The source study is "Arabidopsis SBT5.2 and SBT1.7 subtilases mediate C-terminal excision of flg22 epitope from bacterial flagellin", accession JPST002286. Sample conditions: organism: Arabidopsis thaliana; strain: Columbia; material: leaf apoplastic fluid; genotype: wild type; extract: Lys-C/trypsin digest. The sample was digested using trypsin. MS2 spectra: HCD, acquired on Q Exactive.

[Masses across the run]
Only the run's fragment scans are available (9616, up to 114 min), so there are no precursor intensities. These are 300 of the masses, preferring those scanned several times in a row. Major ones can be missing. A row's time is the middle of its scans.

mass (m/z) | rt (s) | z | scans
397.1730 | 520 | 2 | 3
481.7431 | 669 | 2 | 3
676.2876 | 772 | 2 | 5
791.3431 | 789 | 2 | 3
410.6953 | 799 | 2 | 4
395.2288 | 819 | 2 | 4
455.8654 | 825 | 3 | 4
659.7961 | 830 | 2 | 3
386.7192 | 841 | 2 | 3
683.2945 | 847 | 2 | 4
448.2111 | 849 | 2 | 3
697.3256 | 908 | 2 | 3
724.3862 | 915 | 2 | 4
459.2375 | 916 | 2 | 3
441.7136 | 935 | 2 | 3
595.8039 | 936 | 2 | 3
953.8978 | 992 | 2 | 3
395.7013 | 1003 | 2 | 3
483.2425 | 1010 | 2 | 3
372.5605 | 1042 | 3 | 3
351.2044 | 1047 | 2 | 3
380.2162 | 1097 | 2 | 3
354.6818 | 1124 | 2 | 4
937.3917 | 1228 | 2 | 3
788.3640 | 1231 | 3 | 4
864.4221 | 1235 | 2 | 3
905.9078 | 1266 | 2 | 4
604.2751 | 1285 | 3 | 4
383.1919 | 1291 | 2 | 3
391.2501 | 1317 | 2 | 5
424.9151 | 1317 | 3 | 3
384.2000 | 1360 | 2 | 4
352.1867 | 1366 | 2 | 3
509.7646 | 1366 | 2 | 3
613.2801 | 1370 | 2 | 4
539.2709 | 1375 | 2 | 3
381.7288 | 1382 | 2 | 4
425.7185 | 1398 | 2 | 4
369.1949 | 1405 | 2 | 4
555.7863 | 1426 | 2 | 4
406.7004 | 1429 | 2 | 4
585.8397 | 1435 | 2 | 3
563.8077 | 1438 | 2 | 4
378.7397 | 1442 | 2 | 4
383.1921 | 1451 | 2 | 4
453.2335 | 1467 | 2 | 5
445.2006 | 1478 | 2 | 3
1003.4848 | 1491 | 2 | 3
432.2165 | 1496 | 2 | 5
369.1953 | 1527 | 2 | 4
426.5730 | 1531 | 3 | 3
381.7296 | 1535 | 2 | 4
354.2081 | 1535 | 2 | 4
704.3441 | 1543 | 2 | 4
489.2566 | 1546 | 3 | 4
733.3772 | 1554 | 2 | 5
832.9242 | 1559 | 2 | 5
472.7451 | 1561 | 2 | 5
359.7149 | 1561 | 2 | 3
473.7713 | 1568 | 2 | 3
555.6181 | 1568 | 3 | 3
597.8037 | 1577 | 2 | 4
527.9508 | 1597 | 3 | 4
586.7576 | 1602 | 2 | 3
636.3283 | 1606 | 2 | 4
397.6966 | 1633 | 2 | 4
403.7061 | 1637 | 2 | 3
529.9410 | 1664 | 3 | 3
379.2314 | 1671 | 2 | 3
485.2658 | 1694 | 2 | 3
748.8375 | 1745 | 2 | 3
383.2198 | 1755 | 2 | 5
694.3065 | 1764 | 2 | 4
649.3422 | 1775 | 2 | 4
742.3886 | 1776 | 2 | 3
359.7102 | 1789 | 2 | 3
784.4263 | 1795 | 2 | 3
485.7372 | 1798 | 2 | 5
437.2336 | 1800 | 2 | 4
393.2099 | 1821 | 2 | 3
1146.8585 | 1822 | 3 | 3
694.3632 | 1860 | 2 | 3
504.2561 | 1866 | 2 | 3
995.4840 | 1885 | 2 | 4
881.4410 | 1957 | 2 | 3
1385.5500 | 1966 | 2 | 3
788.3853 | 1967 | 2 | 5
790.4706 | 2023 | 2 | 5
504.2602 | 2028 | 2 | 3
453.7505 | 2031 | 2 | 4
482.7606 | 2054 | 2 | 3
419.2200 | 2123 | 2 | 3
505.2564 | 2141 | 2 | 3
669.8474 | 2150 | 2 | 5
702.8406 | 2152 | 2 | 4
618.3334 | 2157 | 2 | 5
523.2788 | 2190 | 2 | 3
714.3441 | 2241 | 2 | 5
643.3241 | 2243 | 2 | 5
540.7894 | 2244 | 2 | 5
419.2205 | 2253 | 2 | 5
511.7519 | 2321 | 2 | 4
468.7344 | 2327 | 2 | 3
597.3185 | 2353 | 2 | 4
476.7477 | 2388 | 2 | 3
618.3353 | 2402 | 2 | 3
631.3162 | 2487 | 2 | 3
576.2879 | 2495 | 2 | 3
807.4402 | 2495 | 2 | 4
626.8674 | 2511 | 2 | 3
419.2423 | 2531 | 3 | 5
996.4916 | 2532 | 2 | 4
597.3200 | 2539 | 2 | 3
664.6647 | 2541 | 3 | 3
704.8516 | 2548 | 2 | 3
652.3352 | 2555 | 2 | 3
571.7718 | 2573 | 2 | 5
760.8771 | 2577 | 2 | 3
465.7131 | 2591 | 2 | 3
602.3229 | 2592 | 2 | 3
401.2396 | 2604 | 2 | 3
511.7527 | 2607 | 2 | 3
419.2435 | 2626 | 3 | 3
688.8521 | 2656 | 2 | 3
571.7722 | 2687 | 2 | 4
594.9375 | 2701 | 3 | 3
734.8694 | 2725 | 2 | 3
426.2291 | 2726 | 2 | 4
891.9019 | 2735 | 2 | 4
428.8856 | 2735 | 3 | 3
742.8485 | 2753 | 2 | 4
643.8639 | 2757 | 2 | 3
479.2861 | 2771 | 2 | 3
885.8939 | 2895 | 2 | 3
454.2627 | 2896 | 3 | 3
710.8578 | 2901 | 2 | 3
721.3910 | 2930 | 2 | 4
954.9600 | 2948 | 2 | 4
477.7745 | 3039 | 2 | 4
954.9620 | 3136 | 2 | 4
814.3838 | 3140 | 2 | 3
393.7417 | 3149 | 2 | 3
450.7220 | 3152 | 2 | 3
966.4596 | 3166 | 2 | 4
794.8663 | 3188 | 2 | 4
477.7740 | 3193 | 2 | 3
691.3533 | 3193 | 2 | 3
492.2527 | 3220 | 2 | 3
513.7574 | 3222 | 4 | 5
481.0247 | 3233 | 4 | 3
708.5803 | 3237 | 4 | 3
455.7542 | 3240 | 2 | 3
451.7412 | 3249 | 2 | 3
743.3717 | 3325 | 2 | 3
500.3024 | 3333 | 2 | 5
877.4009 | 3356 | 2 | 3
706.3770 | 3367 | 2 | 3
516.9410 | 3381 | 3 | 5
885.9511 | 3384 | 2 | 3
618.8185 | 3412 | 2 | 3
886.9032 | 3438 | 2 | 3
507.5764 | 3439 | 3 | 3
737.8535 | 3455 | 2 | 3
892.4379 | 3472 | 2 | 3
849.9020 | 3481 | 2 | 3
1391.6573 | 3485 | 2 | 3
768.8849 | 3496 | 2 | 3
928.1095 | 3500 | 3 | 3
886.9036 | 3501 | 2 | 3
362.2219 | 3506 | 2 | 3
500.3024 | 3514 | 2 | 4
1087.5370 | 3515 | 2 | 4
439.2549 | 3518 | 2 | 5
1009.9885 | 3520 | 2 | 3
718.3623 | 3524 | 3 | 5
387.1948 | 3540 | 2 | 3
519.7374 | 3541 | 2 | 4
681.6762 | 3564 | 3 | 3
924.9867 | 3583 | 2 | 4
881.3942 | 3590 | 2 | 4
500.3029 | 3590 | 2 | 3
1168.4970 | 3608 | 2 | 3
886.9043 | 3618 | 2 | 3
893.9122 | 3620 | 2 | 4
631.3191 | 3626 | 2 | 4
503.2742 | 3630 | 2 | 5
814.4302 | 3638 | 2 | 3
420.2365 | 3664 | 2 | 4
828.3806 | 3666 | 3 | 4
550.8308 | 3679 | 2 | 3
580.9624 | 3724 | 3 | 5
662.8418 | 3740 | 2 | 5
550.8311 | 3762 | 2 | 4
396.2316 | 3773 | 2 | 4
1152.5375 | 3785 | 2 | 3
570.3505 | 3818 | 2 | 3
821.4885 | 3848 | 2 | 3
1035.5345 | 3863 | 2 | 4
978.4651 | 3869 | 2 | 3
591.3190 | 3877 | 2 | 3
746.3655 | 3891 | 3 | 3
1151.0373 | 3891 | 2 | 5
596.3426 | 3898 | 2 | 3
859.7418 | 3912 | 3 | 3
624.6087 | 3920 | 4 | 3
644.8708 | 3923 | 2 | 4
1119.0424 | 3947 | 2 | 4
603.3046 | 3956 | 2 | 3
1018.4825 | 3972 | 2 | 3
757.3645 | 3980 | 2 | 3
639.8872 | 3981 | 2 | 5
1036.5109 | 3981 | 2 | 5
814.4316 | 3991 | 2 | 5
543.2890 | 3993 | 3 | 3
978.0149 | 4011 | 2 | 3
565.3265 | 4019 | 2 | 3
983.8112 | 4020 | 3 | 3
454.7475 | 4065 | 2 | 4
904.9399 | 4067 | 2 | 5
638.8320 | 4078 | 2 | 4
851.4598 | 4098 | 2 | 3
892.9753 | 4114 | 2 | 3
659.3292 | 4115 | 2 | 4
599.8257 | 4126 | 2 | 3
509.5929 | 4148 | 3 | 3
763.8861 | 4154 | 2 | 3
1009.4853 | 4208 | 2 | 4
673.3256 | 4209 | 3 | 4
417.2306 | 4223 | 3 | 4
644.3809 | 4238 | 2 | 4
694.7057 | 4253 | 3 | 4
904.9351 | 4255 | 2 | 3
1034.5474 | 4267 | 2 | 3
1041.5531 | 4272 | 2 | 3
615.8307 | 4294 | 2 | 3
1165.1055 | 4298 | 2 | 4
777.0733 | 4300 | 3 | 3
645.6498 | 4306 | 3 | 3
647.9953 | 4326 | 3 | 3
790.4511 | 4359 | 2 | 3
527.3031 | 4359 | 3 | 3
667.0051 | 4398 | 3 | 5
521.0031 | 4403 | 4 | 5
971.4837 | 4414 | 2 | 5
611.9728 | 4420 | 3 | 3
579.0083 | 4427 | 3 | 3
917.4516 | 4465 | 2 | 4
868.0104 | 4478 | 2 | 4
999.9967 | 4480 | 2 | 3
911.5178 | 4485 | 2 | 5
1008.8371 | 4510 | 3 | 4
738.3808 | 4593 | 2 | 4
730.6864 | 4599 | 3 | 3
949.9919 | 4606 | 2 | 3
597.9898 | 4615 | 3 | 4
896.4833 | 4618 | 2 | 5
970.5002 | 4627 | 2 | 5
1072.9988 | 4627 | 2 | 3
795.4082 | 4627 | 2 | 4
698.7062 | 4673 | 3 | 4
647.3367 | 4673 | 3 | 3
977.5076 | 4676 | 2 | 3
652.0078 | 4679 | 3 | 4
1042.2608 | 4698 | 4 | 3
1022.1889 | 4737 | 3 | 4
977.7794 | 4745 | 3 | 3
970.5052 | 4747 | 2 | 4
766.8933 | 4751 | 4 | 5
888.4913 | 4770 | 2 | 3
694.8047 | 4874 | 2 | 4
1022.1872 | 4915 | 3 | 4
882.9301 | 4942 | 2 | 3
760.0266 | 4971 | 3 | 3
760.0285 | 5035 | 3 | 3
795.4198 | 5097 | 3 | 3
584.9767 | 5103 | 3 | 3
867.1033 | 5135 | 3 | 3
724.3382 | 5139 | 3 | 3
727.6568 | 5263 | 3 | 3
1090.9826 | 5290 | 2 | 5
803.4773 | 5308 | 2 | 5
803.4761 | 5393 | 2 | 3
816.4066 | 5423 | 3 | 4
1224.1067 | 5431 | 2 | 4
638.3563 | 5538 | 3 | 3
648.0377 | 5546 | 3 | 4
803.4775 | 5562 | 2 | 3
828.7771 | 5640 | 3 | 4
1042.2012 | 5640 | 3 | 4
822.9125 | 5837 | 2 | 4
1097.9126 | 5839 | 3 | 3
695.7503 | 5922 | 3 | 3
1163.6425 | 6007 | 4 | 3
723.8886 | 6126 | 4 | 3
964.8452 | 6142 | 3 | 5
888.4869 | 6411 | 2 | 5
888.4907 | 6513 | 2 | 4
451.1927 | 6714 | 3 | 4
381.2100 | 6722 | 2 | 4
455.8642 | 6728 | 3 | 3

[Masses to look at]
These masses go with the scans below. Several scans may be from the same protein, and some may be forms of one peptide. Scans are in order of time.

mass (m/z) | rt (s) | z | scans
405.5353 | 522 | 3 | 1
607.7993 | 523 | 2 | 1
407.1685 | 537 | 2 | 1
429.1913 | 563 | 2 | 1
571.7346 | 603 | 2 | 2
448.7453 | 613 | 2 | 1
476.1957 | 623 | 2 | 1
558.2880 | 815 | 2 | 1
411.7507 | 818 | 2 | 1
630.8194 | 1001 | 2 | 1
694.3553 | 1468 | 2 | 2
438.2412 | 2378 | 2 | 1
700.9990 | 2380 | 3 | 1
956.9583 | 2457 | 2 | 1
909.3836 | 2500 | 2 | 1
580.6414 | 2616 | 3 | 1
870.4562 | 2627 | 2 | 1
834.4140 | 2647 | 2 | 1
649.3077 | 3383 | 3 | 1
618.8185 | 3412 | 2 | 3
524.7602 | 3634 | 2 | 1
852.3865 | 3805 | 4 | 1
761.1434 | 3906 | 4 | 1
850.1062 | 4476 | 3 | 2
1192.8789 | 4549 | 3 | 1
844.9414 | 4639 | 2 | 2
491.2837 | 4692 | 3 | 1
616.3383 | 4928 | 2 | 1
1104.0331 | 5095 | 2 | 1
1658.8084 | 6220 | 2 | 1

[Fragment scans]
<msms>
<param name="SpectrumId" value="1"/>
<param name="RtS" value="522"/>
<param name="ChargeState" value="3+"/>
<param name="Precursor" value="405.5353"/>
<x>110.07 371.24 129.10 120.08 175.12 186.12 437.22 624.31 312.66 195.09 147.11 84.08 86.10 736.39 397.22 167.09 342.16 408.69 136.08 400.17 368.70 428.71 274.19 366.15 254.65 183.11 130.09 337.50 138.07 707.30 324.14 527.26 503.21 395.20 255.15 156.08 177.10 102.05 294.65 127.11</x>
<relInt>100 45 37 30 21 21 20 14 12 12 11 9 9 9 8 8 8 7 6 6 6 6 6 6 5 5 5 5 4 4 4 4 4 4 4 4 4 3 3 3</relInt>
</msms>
Annotated peaks:
y1 +R 175.12
y2 +V 274.19
y3 +P 371.24
y3^2+ 186.12
y4^2+ +H 254.65
y7 +GGN 736.39
y7^2+ 368.70
y8^2+ +H 437.22
y9^3+ +H 337.50
b3 +FGH 342.16
b7 707.30
y8-17^2+ 428.71
b3-18 324.14
a2 177.10
internal GH-28 167.09
internal GH 195.09
internal HGGN 366.15
Imm-H 110.07
Imm-F 120.08
Rank 1: FGHHGGNHPVR
Estimated probability: 99%

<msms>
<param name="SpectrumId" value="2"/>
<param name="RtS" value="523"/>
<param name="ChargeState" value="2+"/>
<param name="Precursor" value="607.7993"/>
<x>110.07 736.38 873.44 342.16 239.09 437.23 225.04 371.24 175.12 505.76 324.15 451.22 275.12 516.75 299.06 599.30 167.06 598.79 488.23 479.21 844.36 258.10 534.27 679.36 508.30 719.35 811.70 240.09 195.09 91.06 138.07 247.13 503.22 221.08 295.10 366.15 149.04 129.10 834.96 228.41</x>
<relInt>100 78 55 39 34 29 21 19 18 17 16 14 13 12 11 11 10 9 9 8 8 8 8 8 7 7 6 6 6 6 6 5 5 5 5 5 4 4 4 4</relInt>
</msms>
Same neutral mass as scan 1, in a different charge state and at about the same time. Recurring here: scan 1's b3, y1, y3, y7 and y8^2+.
Annotated peaks:
y1 +R 175.12
y3 +PV 371.24
y4 +H 508.30
y6 +GN 679.36
y7 +G 736.38
y8 +H 873.44
y8^2+ 437.23
y9^2+ +H 505.76
y10^2+ +G 534.27
b3 +FGH 342.16
b4 +H 479.21
b8 844.36
y7-17 719.35
b3-18 324.15
a4 451.22
precursor-18^2+ 598.79
internal GH 195.09
internal HH-28 247.13
internal HH 275.12
internal HGGN 366.15
Imm-H 110.07
precursor-18^2+ M+1 599.30
Rank 1: FGHHGGNHPVR
Estimated probability: 99%

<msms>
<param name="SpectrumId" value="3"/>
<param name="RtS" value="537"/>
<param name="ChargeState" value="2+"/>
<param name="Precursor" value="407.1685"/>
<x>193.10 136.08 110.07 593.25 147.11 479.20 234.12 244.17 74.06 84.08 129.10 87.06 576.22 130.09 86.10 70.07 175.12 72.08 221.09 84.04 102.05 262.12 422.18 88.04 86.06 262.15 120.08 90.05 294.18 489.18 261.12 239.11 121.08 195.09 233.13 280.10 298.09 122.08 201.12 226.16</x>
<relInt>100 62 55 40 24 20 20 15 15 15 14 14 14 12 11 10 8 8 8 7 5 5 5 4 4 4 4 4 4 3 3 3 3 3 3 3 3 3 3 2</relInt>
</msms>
Annotated peaks:
y1 +R 175.12
y2 +S 262.15
y3 +C[+57.0215] 422.18
y4 +G 479.20
y5 +N 593.25
b2 +GY 221.09
y5-17 576.22
a2 193.10
Imm-N 87.06
Imm-Y 136.08
Rank 1: GYNGC[+57.0215]SR
Estimated probability: 90%

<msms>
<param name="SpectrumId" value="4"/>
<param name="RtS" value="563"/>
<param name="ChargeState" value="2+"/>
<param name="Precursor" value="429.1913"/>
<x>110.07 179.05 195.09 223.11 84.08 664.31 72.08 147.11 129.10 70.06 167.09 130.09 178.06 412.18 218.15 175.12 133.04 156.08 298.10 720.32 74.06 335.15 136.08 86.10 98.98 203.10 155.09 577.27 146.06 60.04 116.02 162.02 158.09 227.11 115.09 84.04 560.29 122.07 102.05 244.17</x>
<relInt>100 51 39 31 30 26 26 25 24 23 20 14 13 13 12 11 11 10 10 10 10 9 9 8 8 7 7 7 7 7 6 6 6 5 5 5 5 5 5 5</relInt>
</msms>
Annotated peaks:
y1 +K 147.11
y5 560.29
y6 +C[+57.0215] 720.32
b2 +HC[+57.0215] 298.10
y1-18 129.10
y1-17 130.09
Imm-P 70.06
Imm-V 72.08
Imm-K-17 84.08
Imm-H 110.07
Imm-C(cam) 133.04
Rank 1: HC[+57.0215]GPC[+57.0215]VK
Estimated probability: 90%

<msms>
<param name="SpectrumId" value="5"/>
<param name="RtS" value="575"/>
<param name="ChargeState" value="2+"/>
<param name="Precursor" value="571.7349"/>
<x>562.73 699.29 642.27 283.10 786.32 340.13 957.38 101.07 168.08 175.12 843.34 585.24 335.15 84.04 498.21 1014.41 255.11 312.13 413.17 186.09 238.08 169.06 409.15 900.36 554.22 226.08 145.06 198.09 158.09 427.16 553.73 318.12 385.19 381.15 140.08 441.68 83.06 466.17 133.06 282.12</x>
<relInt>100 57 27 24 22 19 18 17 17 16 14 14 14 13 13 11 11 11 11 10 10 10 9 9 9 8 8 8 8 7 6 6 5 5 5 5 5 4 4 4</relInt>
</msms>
Annotated peaks:
y1 +R 175.12
y2 +C[+57.0215] 335.15
y3 +Y 498.21
y4 +S 585.24
y5 +G 642.27
y6 +G 699.29
y7 +S 786.32
y8 +G 843.34
y9 +G 900.36
y10 +G 957.38
y11 +G 1014.41
b2 +QG 186.09
y2-17 318.12
y8-18^2+ 413.17
y9-18^2+ 441.68
b2-18 168.08
b2-17 169.06
b3-17 226.08
b4-18 282.12
b4-17 283.10
b5-17 340.13
b6-17 427.16
a1 101.07
a2 158.09
precursor-18^2+ 562.73
internal GS 145.06
Imm-Q-17 84.04
Rank 1: QGGGGSGGSYC[+57.0215]R
Estimated probability: 99%

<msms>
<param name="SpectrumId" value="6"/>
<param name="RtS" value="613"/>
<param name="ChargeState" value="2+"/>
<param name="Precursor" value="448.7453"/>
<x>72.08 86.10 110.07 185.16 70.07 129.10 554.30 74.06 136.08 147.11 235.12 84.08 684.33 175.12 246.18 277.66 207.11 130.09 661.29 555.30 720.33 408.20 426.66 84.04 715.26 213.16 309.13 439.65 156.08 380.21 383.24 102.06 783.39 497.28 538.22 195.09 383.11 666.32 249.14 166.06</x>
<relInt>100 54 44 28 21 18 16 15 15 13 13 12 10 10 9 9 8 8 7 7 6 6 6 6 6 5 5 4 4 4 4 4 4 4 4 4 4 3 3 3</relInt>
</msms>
Annotated peaks:
y1 +K 147.11
y2 +V 246.18
y3 +H 383.24
y6 +EGD 684.33
y7 +V 783.39
b2 +IV 213.16
y1-18 129.10
y1-17 130.09
y6-18 666.32
a2 185.16
Imm-V 72.08
Imm-E-18 84.04
Imm-K-17 84.08
Imm-L/I 86.10
Imm-E 102.06
Imm-H 110.07
Rank 1: IVEGDHVK
Estimated probability: 80%

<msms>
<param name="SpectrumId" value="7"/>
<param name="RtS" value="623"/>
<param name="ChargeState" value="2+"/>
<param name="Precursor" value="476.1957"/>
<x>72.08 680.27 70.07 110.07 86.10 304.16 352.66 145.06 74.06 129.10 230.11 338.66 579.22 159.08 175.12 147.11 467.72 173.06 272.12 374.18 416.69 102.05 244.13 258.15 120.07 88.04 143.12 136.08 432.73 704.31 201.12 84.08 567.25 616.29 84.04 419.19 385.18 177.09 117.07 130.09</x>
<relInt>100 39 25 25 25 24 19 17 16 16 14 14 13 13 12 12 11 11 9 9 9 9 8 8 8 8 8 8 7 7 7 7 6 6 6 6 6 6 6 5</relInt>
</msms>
Annotated peaks:
y1 +R 175.12
y2 +E 304.16
y3 +D 419.19
y4 +C[+57.0215] 579.22
y5 +T 680.27
b2 +DG 173.06
b3 +V 272.12
a1 88.04
a2 145.06
a3 244.13
internal VT 201.12
internal GVT 258.15
Imm-V 72.08
Imm-T 74.06
Imm-E-18 84.04
Imm-E 102.05
Rank 1: DGVTC[+57.0215]DER
Estimated probability: 99%

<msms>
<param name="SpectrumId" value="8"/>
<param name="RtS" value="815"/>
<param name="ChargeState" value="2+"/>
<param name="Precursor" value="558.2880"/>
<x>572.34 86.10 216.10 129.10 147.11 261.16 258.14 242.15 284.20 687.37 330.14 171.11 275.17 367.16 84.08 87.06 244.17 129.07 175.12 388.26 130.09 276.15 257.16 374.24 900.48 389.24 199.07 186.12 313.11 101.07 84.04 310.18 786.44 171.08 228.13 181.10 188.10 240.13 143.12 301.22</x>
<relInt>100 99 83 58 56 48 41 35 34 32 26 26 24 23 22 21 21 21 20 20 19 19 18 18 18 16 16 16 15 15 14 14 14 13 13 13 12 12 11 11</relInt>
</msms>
Annotated peaks:
y1 +K 147.11
y2 +N 261.16
y3 +I 374.24
y5 +PT 572.34
y6 +D 687.37
y7 +V 786.44
y8 +N 900.48
b2 +TN 216.10
b3 +N 330.14
y1-18 129.10
y1-17 130.09
b2-17 199.07
b3-17 313.11
a2 188.10
internal IN 228.13
Imm-K-17 84.08
Imm-L/I 86.10
Imm-N 87.06
Rank 1: TNNVDPTINK
Estimated probability: 99%

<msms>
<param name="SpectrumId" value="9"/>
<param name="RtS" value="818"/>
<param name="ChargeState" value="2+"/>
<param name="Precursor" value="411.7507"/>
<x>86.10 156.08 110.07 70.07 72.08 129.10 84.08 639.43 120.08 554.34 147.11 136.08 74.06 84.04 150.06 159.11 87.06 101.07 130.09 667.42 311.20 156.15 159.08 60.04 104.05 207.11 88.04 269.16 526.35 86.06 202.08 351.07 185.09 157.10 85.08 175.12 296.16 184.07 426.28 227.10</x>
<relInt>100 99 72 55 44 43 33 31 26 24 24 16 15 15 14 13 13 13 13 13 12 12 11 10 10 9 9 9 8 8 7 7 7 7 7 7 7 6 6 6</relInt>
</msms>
Annotated peaks: none made
Rank 1: unidentified

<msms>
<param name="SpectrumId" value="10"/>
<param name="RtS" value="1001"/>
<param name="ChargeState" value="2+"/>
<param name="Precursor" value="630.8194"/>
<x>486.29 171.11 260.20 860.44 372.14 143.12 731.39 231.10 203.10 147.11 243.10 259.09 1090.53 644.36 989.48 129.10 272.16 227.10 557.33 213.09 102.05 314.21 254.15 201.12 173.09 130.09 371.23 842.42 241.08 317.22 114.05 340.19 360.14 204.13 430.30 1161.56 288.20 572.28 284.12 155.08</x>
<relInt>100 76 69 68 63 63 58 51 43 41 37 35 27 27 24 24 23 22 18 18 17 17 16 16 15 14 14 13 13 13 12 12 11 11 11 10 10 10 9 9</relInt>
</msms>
Annotated peaks:
y1 +K 147.11
y2 +I 260.20
y4 +PE 486.29
y5 +A 557.33
y6 +S 644.36
y7 +S 731.39
y8 +E 860.44
y9 +E 989.48
y10 +T 1090.53
y11 +A 1161.56
b2 +VA 171.11
b3 +T 272.16
y1-18 129.10
y1-17 130.09
y3-18 371.23
y8-18 842.42
y11-18^2+ 572.28
b3-18 254.15
a2 143.12
internal AT-18 155.08
internal AT 173.09
internal TE-28 203.10
internal TE-18 213.09
internal PE 227.10
internal TE 231.10
internal EE-18 241.08
internal EE 259.09
internal PEI 340.19
internal TEE 360.14
Imm-E 102.05
Rank 1: VATEESSAPEIK
Estimated probability: 99%

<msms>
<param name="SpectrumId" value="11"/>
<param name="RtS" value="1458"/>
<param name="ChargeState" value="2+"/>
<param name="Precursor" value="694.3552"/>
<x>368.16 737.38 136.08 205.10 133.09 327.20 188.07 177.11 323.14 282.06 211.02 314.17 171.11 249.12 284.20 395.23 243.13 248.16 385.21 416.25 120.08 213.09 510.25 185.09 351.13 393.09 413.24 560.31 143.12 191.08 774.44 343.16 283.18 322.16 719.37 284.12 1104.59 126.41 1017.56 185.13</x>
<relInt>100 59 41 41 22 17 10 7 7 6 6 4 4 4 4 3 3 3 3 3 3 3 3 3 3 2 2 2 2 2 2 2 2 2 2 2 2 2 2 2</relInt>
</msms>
Annotated peaks:
y2 +TK 248.16
y4 +PA 416.25
y6 +GS 560.31
y8 +TI 774.44
y11 +GSV 1017.56
y12 +S 1104.59
b2 +DP 213.09
b3 +A 284.12
a2 185.09
Rank 1: DPASGSVTIGSPATK
Estimated probability: 90%

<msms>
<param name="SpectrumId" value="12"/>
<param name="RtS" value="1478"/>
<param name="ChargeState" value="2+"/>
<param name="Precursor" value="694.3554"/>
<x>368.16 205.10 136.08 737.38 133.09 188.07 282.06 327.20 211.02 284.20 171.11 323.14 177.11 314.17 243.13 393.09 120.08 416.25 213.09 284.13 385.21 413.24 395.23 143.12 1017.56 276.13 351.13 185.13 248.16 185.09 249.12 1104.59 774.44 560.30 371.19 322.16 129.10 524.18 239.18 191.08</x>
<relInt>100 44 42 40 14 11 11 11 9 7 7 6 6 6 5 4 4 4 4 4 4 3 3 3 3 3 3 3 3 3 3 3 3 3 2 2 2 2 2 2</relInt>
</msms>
Same precursor as scan 11 and at about the same time. Recurring here: scan 11's b2, b3, y2, y4, y6, y8, y11 and y12.
Annotated peaks:
y2 +TK 248.16
y4 +PA 416.25
y6 +GS 560.30
y8 +TI 774.44
y11 +GSV 1017.56
y12 +S 1104.59
b2 +DP 213.09
b3 +A 284.13
y1-18 129.10
a2 185.09
Rank 1: DPASGSVTIGSPATK
Estimated probability: 90%

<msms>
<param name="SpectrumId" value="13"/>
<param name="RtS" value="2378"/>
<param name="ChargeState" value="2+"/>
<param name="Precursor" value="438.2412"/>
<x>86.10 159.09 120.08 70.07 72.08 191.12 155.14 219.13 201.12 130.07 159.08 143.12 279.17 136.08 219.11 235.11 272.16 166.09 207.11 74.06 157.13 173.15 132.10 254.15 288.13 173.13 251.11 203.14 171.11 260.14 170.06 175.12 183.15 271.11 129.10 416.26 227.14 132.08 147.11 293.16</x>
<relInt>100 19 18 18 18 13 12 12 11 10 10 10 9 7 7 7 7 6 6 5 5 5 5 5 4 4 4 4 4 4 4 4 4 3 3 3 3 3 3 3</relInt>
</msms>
Annotated peaks: none made
Rank 1: unassigned

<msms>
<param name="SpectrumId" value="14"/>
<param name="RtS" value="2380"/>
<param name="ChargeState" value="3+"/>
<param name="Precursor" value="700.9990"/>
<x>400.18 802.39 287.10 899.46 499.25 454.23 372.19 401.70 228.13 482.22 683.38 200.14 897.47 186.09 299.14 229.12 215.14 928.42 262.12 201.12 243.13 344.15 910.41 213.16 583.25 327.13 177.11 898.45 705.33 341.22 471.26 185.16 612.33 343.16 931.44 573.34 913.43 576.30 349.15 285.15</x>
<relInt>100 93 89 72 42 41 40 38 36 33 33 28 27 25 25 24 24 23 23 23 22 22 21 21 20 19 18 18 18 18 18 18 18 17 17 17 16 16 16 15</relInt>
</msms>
Annotated peaks:
y5 576.30
y6 +E 705.33
y7 +P 802.39
y7^2+ 401.70
y8 +E 931.44
b8 928.42
y8-18 913.43
b8-18 910.41
Rank 1: EEEKPDSILEEPEDSNIK
Estimated probability: 90%

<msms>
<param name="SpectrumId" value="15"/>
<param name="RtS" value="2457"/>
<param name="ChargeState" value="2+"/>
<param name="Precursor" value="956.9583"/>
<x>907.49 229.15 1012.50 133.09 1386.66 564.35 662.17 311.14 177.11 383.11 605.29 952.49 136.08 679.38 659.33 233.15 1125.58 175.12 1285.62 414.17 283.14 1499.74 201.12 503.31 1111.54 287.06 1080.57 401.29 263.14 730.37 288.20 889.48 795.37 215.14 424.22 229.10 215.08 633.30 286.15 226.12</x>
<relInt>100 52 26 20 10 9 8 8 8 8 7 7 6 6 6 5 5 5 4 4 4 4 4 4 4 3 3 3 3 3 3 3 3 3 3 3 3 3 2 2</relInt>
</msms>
Annotated peaks:
y1 +R 175.12
y5 659.33
y6 +A 730.37
y9 +PGQ 1012.50
y10 +L 1125.58
y11 +C[+57.0215] 1285.62
y12 +T 1386.66
y13 +I 1499.74
b2 +NN 229.10
b4 +GQ 414.17
Rank 1: NNGQITC[+57.0215]LPGQAPC[+57.0215]LNR
Estimated probability: 99%

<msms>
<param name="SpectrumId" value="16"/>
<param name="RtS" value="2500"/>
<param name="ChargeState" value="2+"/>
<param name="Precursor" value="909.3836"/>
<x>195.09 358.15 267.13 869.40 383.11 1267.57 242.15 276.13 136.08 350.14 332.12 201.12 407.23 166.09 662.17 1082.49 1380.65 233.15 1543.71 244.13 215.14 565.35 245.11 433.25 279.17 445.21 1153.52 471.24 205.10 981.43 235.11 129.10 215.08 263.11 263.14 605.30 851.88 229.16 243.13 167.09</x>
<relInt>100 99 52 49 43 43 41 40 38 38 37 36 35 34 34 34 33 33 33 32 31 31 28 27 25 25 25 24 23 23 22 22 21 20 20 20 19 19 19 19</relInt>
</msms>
Annotated peaks: none made
Rank 1: unknown

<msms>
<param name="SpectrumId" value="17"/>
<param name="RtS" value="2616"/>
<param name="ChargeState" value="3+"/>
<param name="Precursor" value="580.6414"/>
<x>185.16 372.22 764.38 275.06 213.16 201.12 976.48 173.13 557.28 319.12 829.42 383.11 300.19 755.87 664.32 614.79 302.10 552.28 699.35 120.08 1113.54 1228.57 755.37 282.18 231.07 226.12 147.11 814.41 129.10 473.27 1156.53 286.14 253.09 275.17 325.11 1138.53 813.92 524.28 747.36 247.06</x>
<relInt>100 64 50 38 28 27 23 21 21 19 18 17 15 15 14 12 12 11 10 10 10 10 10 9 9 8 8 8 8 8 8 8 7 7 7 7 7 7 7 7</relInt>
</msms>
Annotated peaks:
y1 +K 147.11
y3 +GA 275.17
y4 +P 372.22
y5 +T 473.27
y8 +NQN 829.42
y9 +F 976.48
y10 +H 1113.54
y10^2+ 557.28
y11 +D 1228.57
y11^2+ 614.79
y12^2+ +V 664.32
y14^2+ +SL 764.38
y15^2+ +V 813.92
b2 +LV 213.16
b3 +S 300.19
y1-18 129.10
y2-17 201.12
y14-18^2+ 755.37
y14-17^2+ 755.87
b3-18 282.18
a2 185.16
internal PGA 226.12
internal DH 253.09
Imm-F 120.08
y15^2+ M+1 814.41
Rank 1: LVSLVDHFNQNTPGAK
Estimated probability: 99%

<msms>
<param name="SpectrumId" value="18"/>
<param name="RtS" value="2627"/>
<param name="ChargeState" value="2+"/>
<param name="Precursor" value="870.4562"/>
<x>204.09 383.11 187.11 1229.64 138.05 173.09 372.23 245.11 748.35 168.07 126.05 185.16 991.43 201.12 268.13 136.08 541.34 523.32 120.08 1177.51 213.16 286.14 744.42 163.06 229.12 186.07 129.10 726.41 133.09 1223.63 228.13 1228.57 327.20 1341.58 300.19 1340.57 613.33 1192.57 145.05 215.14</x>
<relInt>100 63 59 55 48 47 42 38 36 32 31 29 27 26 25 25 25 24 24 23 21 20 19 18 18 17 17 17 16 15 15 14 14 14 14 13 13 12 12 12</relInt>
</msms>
The same neutral mass as scan 17, in a different charge state and at about the same time. Shared peaks include that scan's b2, b3, y4 and y11.
Annotated peaks:
y4 372.23
y11 1228.57
b2 +LV 213.16
b3 +S 300.19
y1-18 129.10
y2-17 201.12
a2 185.16
Imm-F 120.08
Rank 1: LVSLVDHFNQNTPGAK
Estimated probability: 90%

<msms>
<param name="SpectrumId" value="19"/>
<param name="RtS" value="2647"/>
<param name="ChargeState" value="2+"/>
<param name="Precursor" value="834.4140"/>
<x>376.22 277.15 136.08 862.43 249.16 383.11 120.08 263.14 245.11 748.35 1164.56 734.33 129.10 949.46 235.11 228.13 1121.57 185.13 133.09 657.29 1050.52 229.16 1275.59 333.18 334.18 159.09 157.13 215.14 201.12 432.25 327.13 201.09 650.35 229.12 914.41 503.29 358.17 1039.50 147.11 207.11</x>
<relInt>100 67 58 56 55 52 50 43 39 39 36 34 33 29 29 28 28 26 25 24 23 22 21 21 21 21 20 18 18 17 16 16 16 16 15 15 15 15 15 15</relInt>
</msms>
Annotated peaks:
y1 +K 147.11
y3 +GE 333.18
y4 +V 432.25
y5 +A 503.29
y6 +F 650.35
y8 +PD 862.43
y9 +S 949.46
y10 +T 1050.52
y11 +N 1164.56
b2 +LY 277.15
b3 +V 376.22
y1-18 129.10
y7-17 748.35
y12-17 1275.59
a2 249.16
internal VQ 228.13
internal YV 263.14
Imm-F 120.08
Imm-Y 136.08
Rank 1: LYVQNTSPDFAVGEK
Estimated probability: 99%

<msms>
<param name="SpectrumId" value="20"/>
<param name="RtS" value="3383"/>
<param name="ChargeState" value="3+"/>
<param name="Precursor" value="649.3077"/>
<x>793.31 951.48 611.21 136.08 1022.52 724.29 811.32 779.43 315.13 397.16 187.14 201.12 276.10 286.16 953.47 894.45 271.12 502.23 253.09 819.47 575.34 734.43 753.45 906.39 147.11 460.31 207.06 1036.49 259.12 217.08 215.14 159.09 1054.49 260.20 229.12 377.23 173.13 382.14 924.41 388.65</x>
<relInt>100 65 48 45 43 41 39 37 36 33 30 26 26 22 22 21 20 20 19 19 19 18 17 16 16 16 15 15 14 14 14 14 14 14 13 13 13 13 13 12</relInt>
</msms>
Annotated peaks:
y1 +K 147.11
y2 +I 260.20
y4 +TV 460.31
y5 +D 575.34
y7 +GF 779.43
y8 +D 894.45
y9 +G 951.48
y10 +A 1022.52
b2 +DH 253.09
b3 +E 382.14
b5 +DN 611.21
b6 +L 724.29
b7 +S 811.32
b8 +L 924.41
b7-18 793.31
b7-18^2+ 397.16
b8-18 906.39
internal LS-28 173.13
internal LS 201.12
internal DT 217.08
Rank 1: DHEDNLSLAGDGFDTVIK
Estimated probability: 99%

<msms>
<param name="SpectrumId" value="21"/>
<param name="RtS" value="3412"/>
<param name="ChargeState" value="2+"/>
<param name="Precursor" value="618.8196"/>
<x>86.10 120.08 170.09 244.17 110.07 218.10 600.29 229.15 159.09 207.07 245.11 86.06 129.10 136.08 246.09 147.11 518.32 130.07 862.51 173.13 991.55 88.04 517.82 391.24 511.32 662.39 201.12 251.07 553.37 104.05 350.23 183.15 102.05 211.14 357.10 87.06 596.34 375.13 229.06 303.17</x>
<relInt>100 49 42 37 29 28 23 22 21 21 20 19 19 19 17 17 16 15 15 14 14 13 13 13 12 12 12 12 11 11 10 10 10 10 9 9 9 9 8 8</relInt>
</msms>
Annotated peaks:
y1 +K 147.11
y2 +P 244.17
y3 +F 391.24
y6 +GTL 662.39
y8 +SL 862.51
y9 +E 991.55
b2 +NM 246.09
b3 +E 375.13
y1-18 129.10
b2-17 229.06
a1 87.06
a2 218.10
internal SL-28 173.13
internal SL 201.12
Imm-L/I 86.10
Imm-E 102.05
Imm-M 104.05
Imm-F 120.08
Rank 1: NMESLGTLFPK
Estimated probability: 99%

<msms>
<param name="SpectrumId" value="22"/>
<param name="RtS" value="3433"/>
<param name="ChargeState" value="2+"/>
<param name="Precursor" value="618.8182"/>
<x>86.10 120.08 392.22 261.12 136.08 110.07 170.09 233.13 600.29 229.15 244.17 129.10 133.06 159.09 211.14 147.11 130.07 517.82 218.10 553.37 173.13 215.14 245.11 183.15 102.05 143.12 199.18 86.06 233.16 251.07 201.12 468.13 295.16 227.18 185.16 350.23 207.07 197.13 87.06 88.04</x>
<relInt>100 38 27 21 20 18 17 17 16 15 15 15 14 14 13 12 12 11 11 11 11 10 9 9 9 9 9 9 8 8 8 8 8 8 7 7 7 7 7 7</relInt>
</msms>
Annotated peaks:
y1 +K 147.11
y2 +P 244.17
y1-18 129.10
a1 87.06
a2 218.10
Imm-L/I 86.10
Imm-E 102.05
Imm-F 120.08
Rank 1: NMESLGTLFPK
Estimated probability: 60%

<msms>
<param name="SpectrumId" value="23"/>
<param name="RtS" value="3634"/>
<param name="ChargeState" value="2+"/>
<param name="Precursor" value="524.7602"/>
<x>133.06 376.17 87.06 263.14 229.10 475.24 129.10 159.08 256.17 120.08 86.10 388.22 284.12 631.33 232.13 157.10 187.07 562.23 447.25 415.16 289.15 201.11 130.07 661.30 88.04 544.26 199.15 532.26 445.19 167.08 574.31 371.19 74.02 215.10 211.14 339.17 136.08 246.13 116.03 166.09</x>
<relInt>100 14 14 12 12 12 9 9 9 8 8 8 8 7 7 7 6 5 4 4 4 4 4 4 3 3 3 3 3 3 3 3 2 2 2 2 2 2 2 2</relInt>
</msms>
Annotated peaks:
y1 +N 133.06
y2 +V 232.13
y3 +G 289.15
y4 +V 388.22
b2 +DA 187.07
b3 +P 284.12
b4 +M 415.16
b5 +F 562.23
b6 +V 661.30
y1-17 116.03
y2-17 215.10
y4-17 371.19
a1 88.04
a2 159.08
internal VG-28 129.10
internal VG 157.10
internal PM-28 201.11
internal PM 229.10
internal VVG 256.17
internal PMF 376.17
internal PMFV 475.24
internal PMFVV 574.31
internal PMFVVG 631.33
Imm-N 87.06
Imm-F 120.08
Rank 1: DAPMFVVGVN
Estimated probability: 99%

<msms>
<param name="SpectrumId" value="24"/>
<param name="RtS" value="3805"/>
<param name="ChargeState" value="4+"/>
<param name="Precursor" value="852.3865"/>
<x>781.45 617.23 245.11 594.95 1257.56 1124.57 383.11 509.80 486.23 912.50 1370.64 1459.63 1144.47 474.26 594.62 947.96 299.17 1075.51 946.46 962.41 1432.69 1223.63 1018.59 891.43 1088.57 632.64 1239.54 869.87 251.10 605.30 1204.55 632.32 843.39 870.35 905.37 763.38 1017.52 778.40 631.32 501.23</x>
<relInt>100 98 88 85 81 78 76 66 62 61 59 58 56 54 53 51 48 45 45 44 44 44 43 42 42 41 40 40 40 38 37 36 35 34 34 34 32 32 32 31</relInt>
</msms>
Annotated peaks:
y4 486.23
y8 946.46
y9 +E 1075.51
y10 +E 1204.55
y15^2+ 869.87
y16^2+ +A 905.37
y17^2+ +N 962.41
b11 1144.47
b12 +I 1257.56
b13 +L 1370.64
y2-17 245.11
b12-18 1239.54
internal INA 299.17
Rank 1: FLMDHPGGSDSILINAGTDC[+57.0215]TEEFEAIHSDK
Estimated probability: 90%

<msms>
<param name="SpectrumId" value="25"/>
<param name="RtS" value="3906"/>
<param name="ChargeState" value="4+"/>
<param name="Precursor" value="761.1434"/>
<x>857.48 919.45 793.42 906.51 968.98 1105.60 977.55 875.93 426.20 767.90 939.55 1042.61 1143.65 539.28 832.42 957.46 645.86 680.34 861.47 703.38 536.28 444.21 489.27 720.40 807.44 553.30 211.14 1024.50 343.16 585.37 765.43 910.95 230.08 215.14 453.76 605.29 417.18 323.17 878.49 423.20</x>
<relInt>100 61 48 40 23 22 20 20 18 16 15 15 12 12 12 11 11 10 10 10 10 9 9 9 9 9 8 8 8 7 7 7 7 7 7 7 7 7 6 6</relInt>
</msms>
Annotated peaks:
y8 857.48
y10 +GK 1042.61
y11 +T 1143.65
y12^2+ +F 645.86
y13^2+ +D 703.38
y14^2+ +E 767.90
y15^2+ +E 832.42
y16^2+ +S 875.93
y17^2+ +S 919.45
y18^2+ +V 968.98
b4 423.20
b5 +L 536.28
b7 +SG 680.34
b8 +L 793.42
b9 +L 906.51
b9^2+ 453.76
b10 +A 977.55
b10^2+ 489.27
b11 +Q 1105.60
b11^2+ 553.30
y19-17^2+ 1024.50
a8 765.43
Rank 1: VDAHLSGLLAQVSSEEDFTGKPGQSTVLR
Estimated probability: 99%

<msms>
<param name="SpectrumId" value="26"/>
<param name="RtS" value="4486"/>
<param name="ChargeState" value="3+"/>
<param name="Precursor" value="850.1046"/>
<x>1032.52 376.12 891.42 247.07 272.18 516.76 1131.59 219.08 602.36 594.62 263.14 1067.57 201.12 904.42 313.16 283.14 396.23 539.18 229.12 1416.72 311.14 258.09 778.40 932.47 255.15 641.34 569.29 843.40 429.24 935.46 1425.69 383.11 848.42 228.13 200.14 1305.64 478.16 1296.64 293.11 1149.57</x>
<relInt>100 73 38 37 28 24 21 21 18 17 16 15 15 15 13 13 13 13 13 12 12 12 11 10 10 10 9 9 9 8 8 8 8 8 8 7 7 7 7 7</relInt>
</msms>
Annotated peaks:
y5 602.36
y7 +MD 848.42
y8 +S 935.46
y9 +P 1032.52
y9^2+ 516.76
y10 +V 1131.59
y13 +GDI 1416.72
y3-17^2+ 200.14
b6-18 569.29
internal EVTV 429.24
Rank 1: LGSEVTVVEFAGDIVPSMDGEIRK
Estimated probability: 90%

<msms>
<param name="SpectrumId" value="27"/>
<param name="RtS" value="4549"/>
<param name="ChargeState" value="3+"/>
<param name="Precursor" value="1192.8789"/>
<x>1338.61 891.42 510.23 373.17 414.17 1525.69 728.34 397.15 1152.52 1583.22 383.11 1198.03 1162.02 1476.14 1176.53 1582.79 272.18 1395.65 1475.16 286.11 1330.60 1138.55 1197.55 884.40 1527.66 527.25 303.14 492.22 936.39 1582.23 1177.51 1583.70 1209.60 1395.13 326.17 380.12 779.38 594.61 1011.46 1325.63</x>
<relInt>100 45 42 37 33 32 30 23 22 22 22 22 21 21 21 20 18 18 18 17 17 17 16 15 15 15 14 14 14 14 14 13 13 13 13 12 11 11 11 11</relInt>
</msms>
Annotated peaks:
y4 373.17
y5 +H 510.23
y7 +AF 728.34
y19^2+ 1162.02
y20^2+ +A 1197.55
y23^2+ +PGQ 1338.61
y24^2+ +L 1395.13
y25^2+ +C[+57.0215] 1475.16
y26^2+ +T 1525.69
y27^2+ +I 1582.23
b3 +NNG 286.11
b4 +Q 414.17
b5 +I 527.25
y5-18 492.22
b4-17 397.15
b8-17 884.40
Rank 1: NNGQITC[+57.0215]LPGQAPC[+57.0215]LNRDEYVFWDAFHPGEA
Estimated probability: 90%

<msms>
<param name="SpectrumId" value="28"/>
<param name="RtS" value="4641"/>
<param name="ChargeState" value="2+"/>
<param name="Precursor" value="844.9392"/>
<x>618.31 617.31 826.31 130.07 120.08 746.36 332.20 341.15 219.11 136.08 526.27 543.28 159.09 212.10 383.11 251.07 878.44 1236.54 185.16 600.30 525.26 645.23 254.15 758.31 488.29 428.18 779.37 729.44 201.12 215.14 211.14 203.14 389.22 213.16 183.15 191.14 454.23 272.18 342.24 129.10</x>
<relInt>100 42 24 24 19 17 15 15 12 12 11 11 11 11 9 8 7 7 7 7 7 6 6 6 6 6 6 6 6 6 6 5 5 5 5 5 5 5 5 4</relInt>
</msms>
Annotated peaks:
y2 +LA 203.14
y5 +PNE 543.28
b2 +FA 219.11
b3 +L 332.20
b5 +VG 488.29
b8 +IGA 729.44
y5-18 525.26
Imm-F 120.08
Rank 1: FALVGIGAIGC[+57.0215]SPNELA
Estimated probability: 90%

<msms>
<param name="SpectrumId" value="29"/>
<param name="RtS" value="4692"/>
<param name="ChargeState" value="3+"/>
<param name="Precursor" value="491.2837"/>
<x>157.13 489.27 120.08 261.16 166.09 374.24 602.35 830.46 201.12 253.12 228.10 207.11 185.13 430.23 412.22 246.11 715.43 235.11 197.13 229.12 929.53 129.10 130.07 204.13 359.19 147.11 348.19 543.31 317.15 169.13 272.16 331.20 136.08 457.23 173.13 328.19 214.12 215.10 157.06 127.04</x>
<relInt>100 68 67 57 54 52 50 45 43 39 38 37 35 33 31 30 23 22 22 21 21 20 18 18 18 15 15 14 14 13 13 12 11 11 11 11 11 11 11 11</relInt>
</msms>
Annotated peaks:
y1 +K 147.11
y2 +G 204.13
y3 +G 261.16
y4 +L 374.24
y5 +D 489.27
y6 +I 602.35
y7 +L 715.43
y8 +D 830.46
y9 +V 929.53
b2 +AI 185.13
b3 +S 272.16
b4 +S 359.19
b5 +A 430.23
b6 +I 543.31
y1-18 129.10
b5-18 412.22
a2 157.13
a4 331.20
internal IS-28 173.13
internal IS 201.12
internal VD 215.10
internal SSA-18 228.10
internal DL 229.12
internal SSA 246.11
internal IVD 328.19
internal DLID 457.23
Rank 1: AISSAIVDLIDLGGK
Estimated probability: 99%

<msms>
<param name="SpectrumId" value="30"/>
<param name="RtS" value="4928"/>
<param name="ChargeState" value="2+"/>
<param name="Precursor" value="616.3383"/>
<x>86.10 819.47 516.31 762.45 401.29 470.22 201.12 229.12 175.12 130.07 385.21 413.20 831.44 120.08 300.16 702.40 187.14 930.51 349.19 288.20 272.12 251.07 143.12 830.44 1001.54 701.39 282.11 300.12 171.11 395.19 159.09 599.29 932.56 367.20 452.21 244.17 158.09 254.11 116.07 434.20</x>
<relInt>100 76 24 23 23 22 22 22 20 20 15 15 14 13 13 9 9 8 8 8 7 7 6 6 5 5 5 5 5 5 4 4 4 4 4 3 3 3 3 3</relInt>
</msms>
Annotated peaks:
y1 +R 175.12
y2 +I 288.20
y5 +IWD 702.40
y6 +E 831.44
y7 +V 930.51
y1-17 158.09
a2 187.14
Imm-L/I 86.10
Imm-W 159.09
Rank 1: TISVEIWDIR
Estimated probability: 80%
Looks chimeric with: DLAVEGNEIIR [z=2] - b2 229.12, b3 300.16, y3 401.29, y6 701.39, y7 830.44

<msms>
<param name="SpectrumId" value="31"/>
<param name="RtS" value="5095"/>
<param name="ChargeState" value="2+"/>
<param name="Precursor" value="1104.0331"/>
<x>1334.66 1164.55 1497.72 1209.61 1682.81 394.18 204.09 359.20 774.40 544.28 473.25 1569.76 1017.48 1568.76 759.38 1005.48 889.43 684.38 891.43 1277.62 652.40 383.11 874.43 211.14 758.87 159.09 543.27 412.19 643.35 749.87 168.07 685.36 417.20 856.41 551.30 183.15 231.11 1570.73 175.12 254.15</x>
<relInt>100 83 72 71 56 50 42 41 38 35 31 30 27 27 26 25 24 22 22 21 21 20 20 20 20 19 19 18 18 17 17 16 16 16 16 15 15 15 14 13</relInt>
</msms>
Annotated peaks:
y1 +R 175.12
y3 +PS 359.20
y4 +N 473.25
y5 +A 544.28
y6 +V 643.35
y7 +M 774.40
y8 +D 889.43
y9 +Q 1017.48
y10 +F 1164.55
y11 +I 1277.62
y12 +G 1334.66
y13 +Y 1497.72
y14 +A 1568.76
y15 +N 1682.81
b3 +FTY 412.19
b2-18 231.11
b3-18 394.18
y14 M+1 1569.76
Rank 1: FTYINAYGIFQDMVANPSR
Estimated probability: 99%

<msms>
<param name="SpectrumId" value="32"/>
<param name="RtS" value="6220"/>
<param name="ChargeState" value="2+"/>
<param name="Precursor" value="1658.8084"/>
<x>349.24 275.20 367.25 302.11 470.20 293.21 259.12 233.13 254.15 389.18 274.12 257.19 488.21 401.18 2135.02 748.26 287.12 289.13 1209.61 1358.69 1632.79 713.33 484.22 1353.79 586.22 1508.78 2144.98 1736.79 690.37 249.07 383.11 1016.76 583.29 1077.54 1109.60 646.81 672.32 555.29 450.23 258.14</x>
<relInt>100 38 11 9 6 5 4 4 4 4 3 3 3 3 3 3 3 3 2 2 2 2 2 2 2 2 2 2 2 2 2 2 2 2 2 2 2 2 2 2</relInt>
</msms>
Annotated peaks: none made
Rank 1: no confident match

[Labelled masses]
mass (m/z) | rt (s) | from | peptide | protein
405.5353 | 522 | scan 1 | FGHHGGNHPVR | CARA
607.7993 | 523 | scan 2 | FGHHGGNHPVR | CARA
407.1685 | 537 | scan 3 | GYNGC[+57.0215]SR | GRP3
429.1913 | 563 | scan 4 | HC[+57.0215]GPC[+57.0215]VK | CDSP32
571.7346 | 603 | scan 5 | QGGGGSGGSYC[+57.0215]R | GRP3
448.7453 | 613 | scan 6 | IVEGDHVK (uncertain) | ERD10, if the peptide is right
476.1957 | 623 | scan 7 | DGVTC[+57.0215]DER | At4g18970
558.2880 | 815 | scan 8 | TNNVDPTINK | PER51
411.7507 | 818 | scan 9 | no label | -
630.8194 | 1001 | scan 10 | VATEESSAPEIK | ERD10
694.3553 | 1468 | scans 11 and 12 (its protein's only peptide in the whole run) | DPASGSVTIGSPATK | FLA4 (rests on one peptide)
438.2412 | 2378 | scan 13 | no label | -
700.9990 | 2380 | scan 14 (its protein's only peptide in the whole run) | EEEKPDSILEEPEDSNIK | RH38 (rests on one peptide)
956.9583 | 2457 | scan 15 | NNGQITC[+57.0215]LPGQAPC[+57.0215]LNR | At4g18970 (or a close relative)
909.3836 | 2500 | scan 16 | no label | -
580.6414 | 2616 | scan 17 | LVSLVDHFNQNTPGAK | At4g18970
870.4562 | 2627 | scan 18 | LVSLVDHFNQNTPGAK | At4g18970
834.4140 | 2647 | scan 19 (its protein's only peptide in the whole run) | LYVQNTSPDFAVGEK | AMY1 (rests on one peptide)
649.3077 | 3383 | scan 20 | DHEDNLSLAGDGFDTVIK | PER51
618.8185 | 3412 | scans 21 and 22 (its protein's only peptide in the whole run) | NMESLGTLFPK | XTH22 (rests on one peptide)
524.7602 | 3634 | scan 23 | DAPMFVVGVN | GAPC2 (or a close relative)
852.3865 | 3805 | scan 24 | FLMDHPGGSDSILINAGTDC[+57.0215]TEEFEAIHSDK | NIA2
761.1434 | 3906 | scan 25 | VDAHLSGLLAQVSSEEDFTGKPGQSTVLR | LAP1
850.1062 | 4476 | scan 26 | LGSEVTVVEFAGDIVPSMDGEIRK | LPD1
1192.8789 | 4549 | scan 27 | NNGQITC[+57.0215]LPGQAPC[+57.0215]LNRDEYVFWDAFHPGEA | At4g18970
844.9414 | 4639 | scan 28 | FALVGIGAIGC[+57.0215]SPNELA | At4g18970
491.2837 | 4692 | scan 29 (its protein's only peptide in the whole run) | AISSAIVDLIDLGGK | At1g28670 (or a close relative) (rests on one peptide)
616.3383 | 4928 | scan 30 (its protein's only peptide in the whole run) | TISVEIWDIR (uncertain) | Uncharacterized protein At2g11920 (Q9SIY1), if the peptide is right (rests on one peptide)
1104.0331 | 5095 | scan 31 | FTYINAYGIFQDMVANPSR | At4g18970
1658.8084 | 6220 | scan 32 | no label | -

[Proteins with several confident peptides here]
- Scans 3 and 5: 2 peptides of Glycine-rich protein 3 (GRP3, Q9SL15, Arabidopsis thaliana). These scans cover residues 106-117 and 124-130 of its 145 residues.
- Scans 7, 15, 17, 18, 27, 28 and 31: 6 peptides of GDSL esterase/lipase At4g18970 (At4g18970, Q93YW8, Arabidopsis thaliana). These scans cover residues 212-228, 233-240, 252-286 and 302-332 of its 361 residues. 1 of the peptides could also come from a close relative.
- Scans 8 and 20: 2 peptides of Peroxidase 51 (PER51, Q9SZE7, Arabidopsis thaliana). These scans cover residues 91-108 and 217-226 of its 329 residues.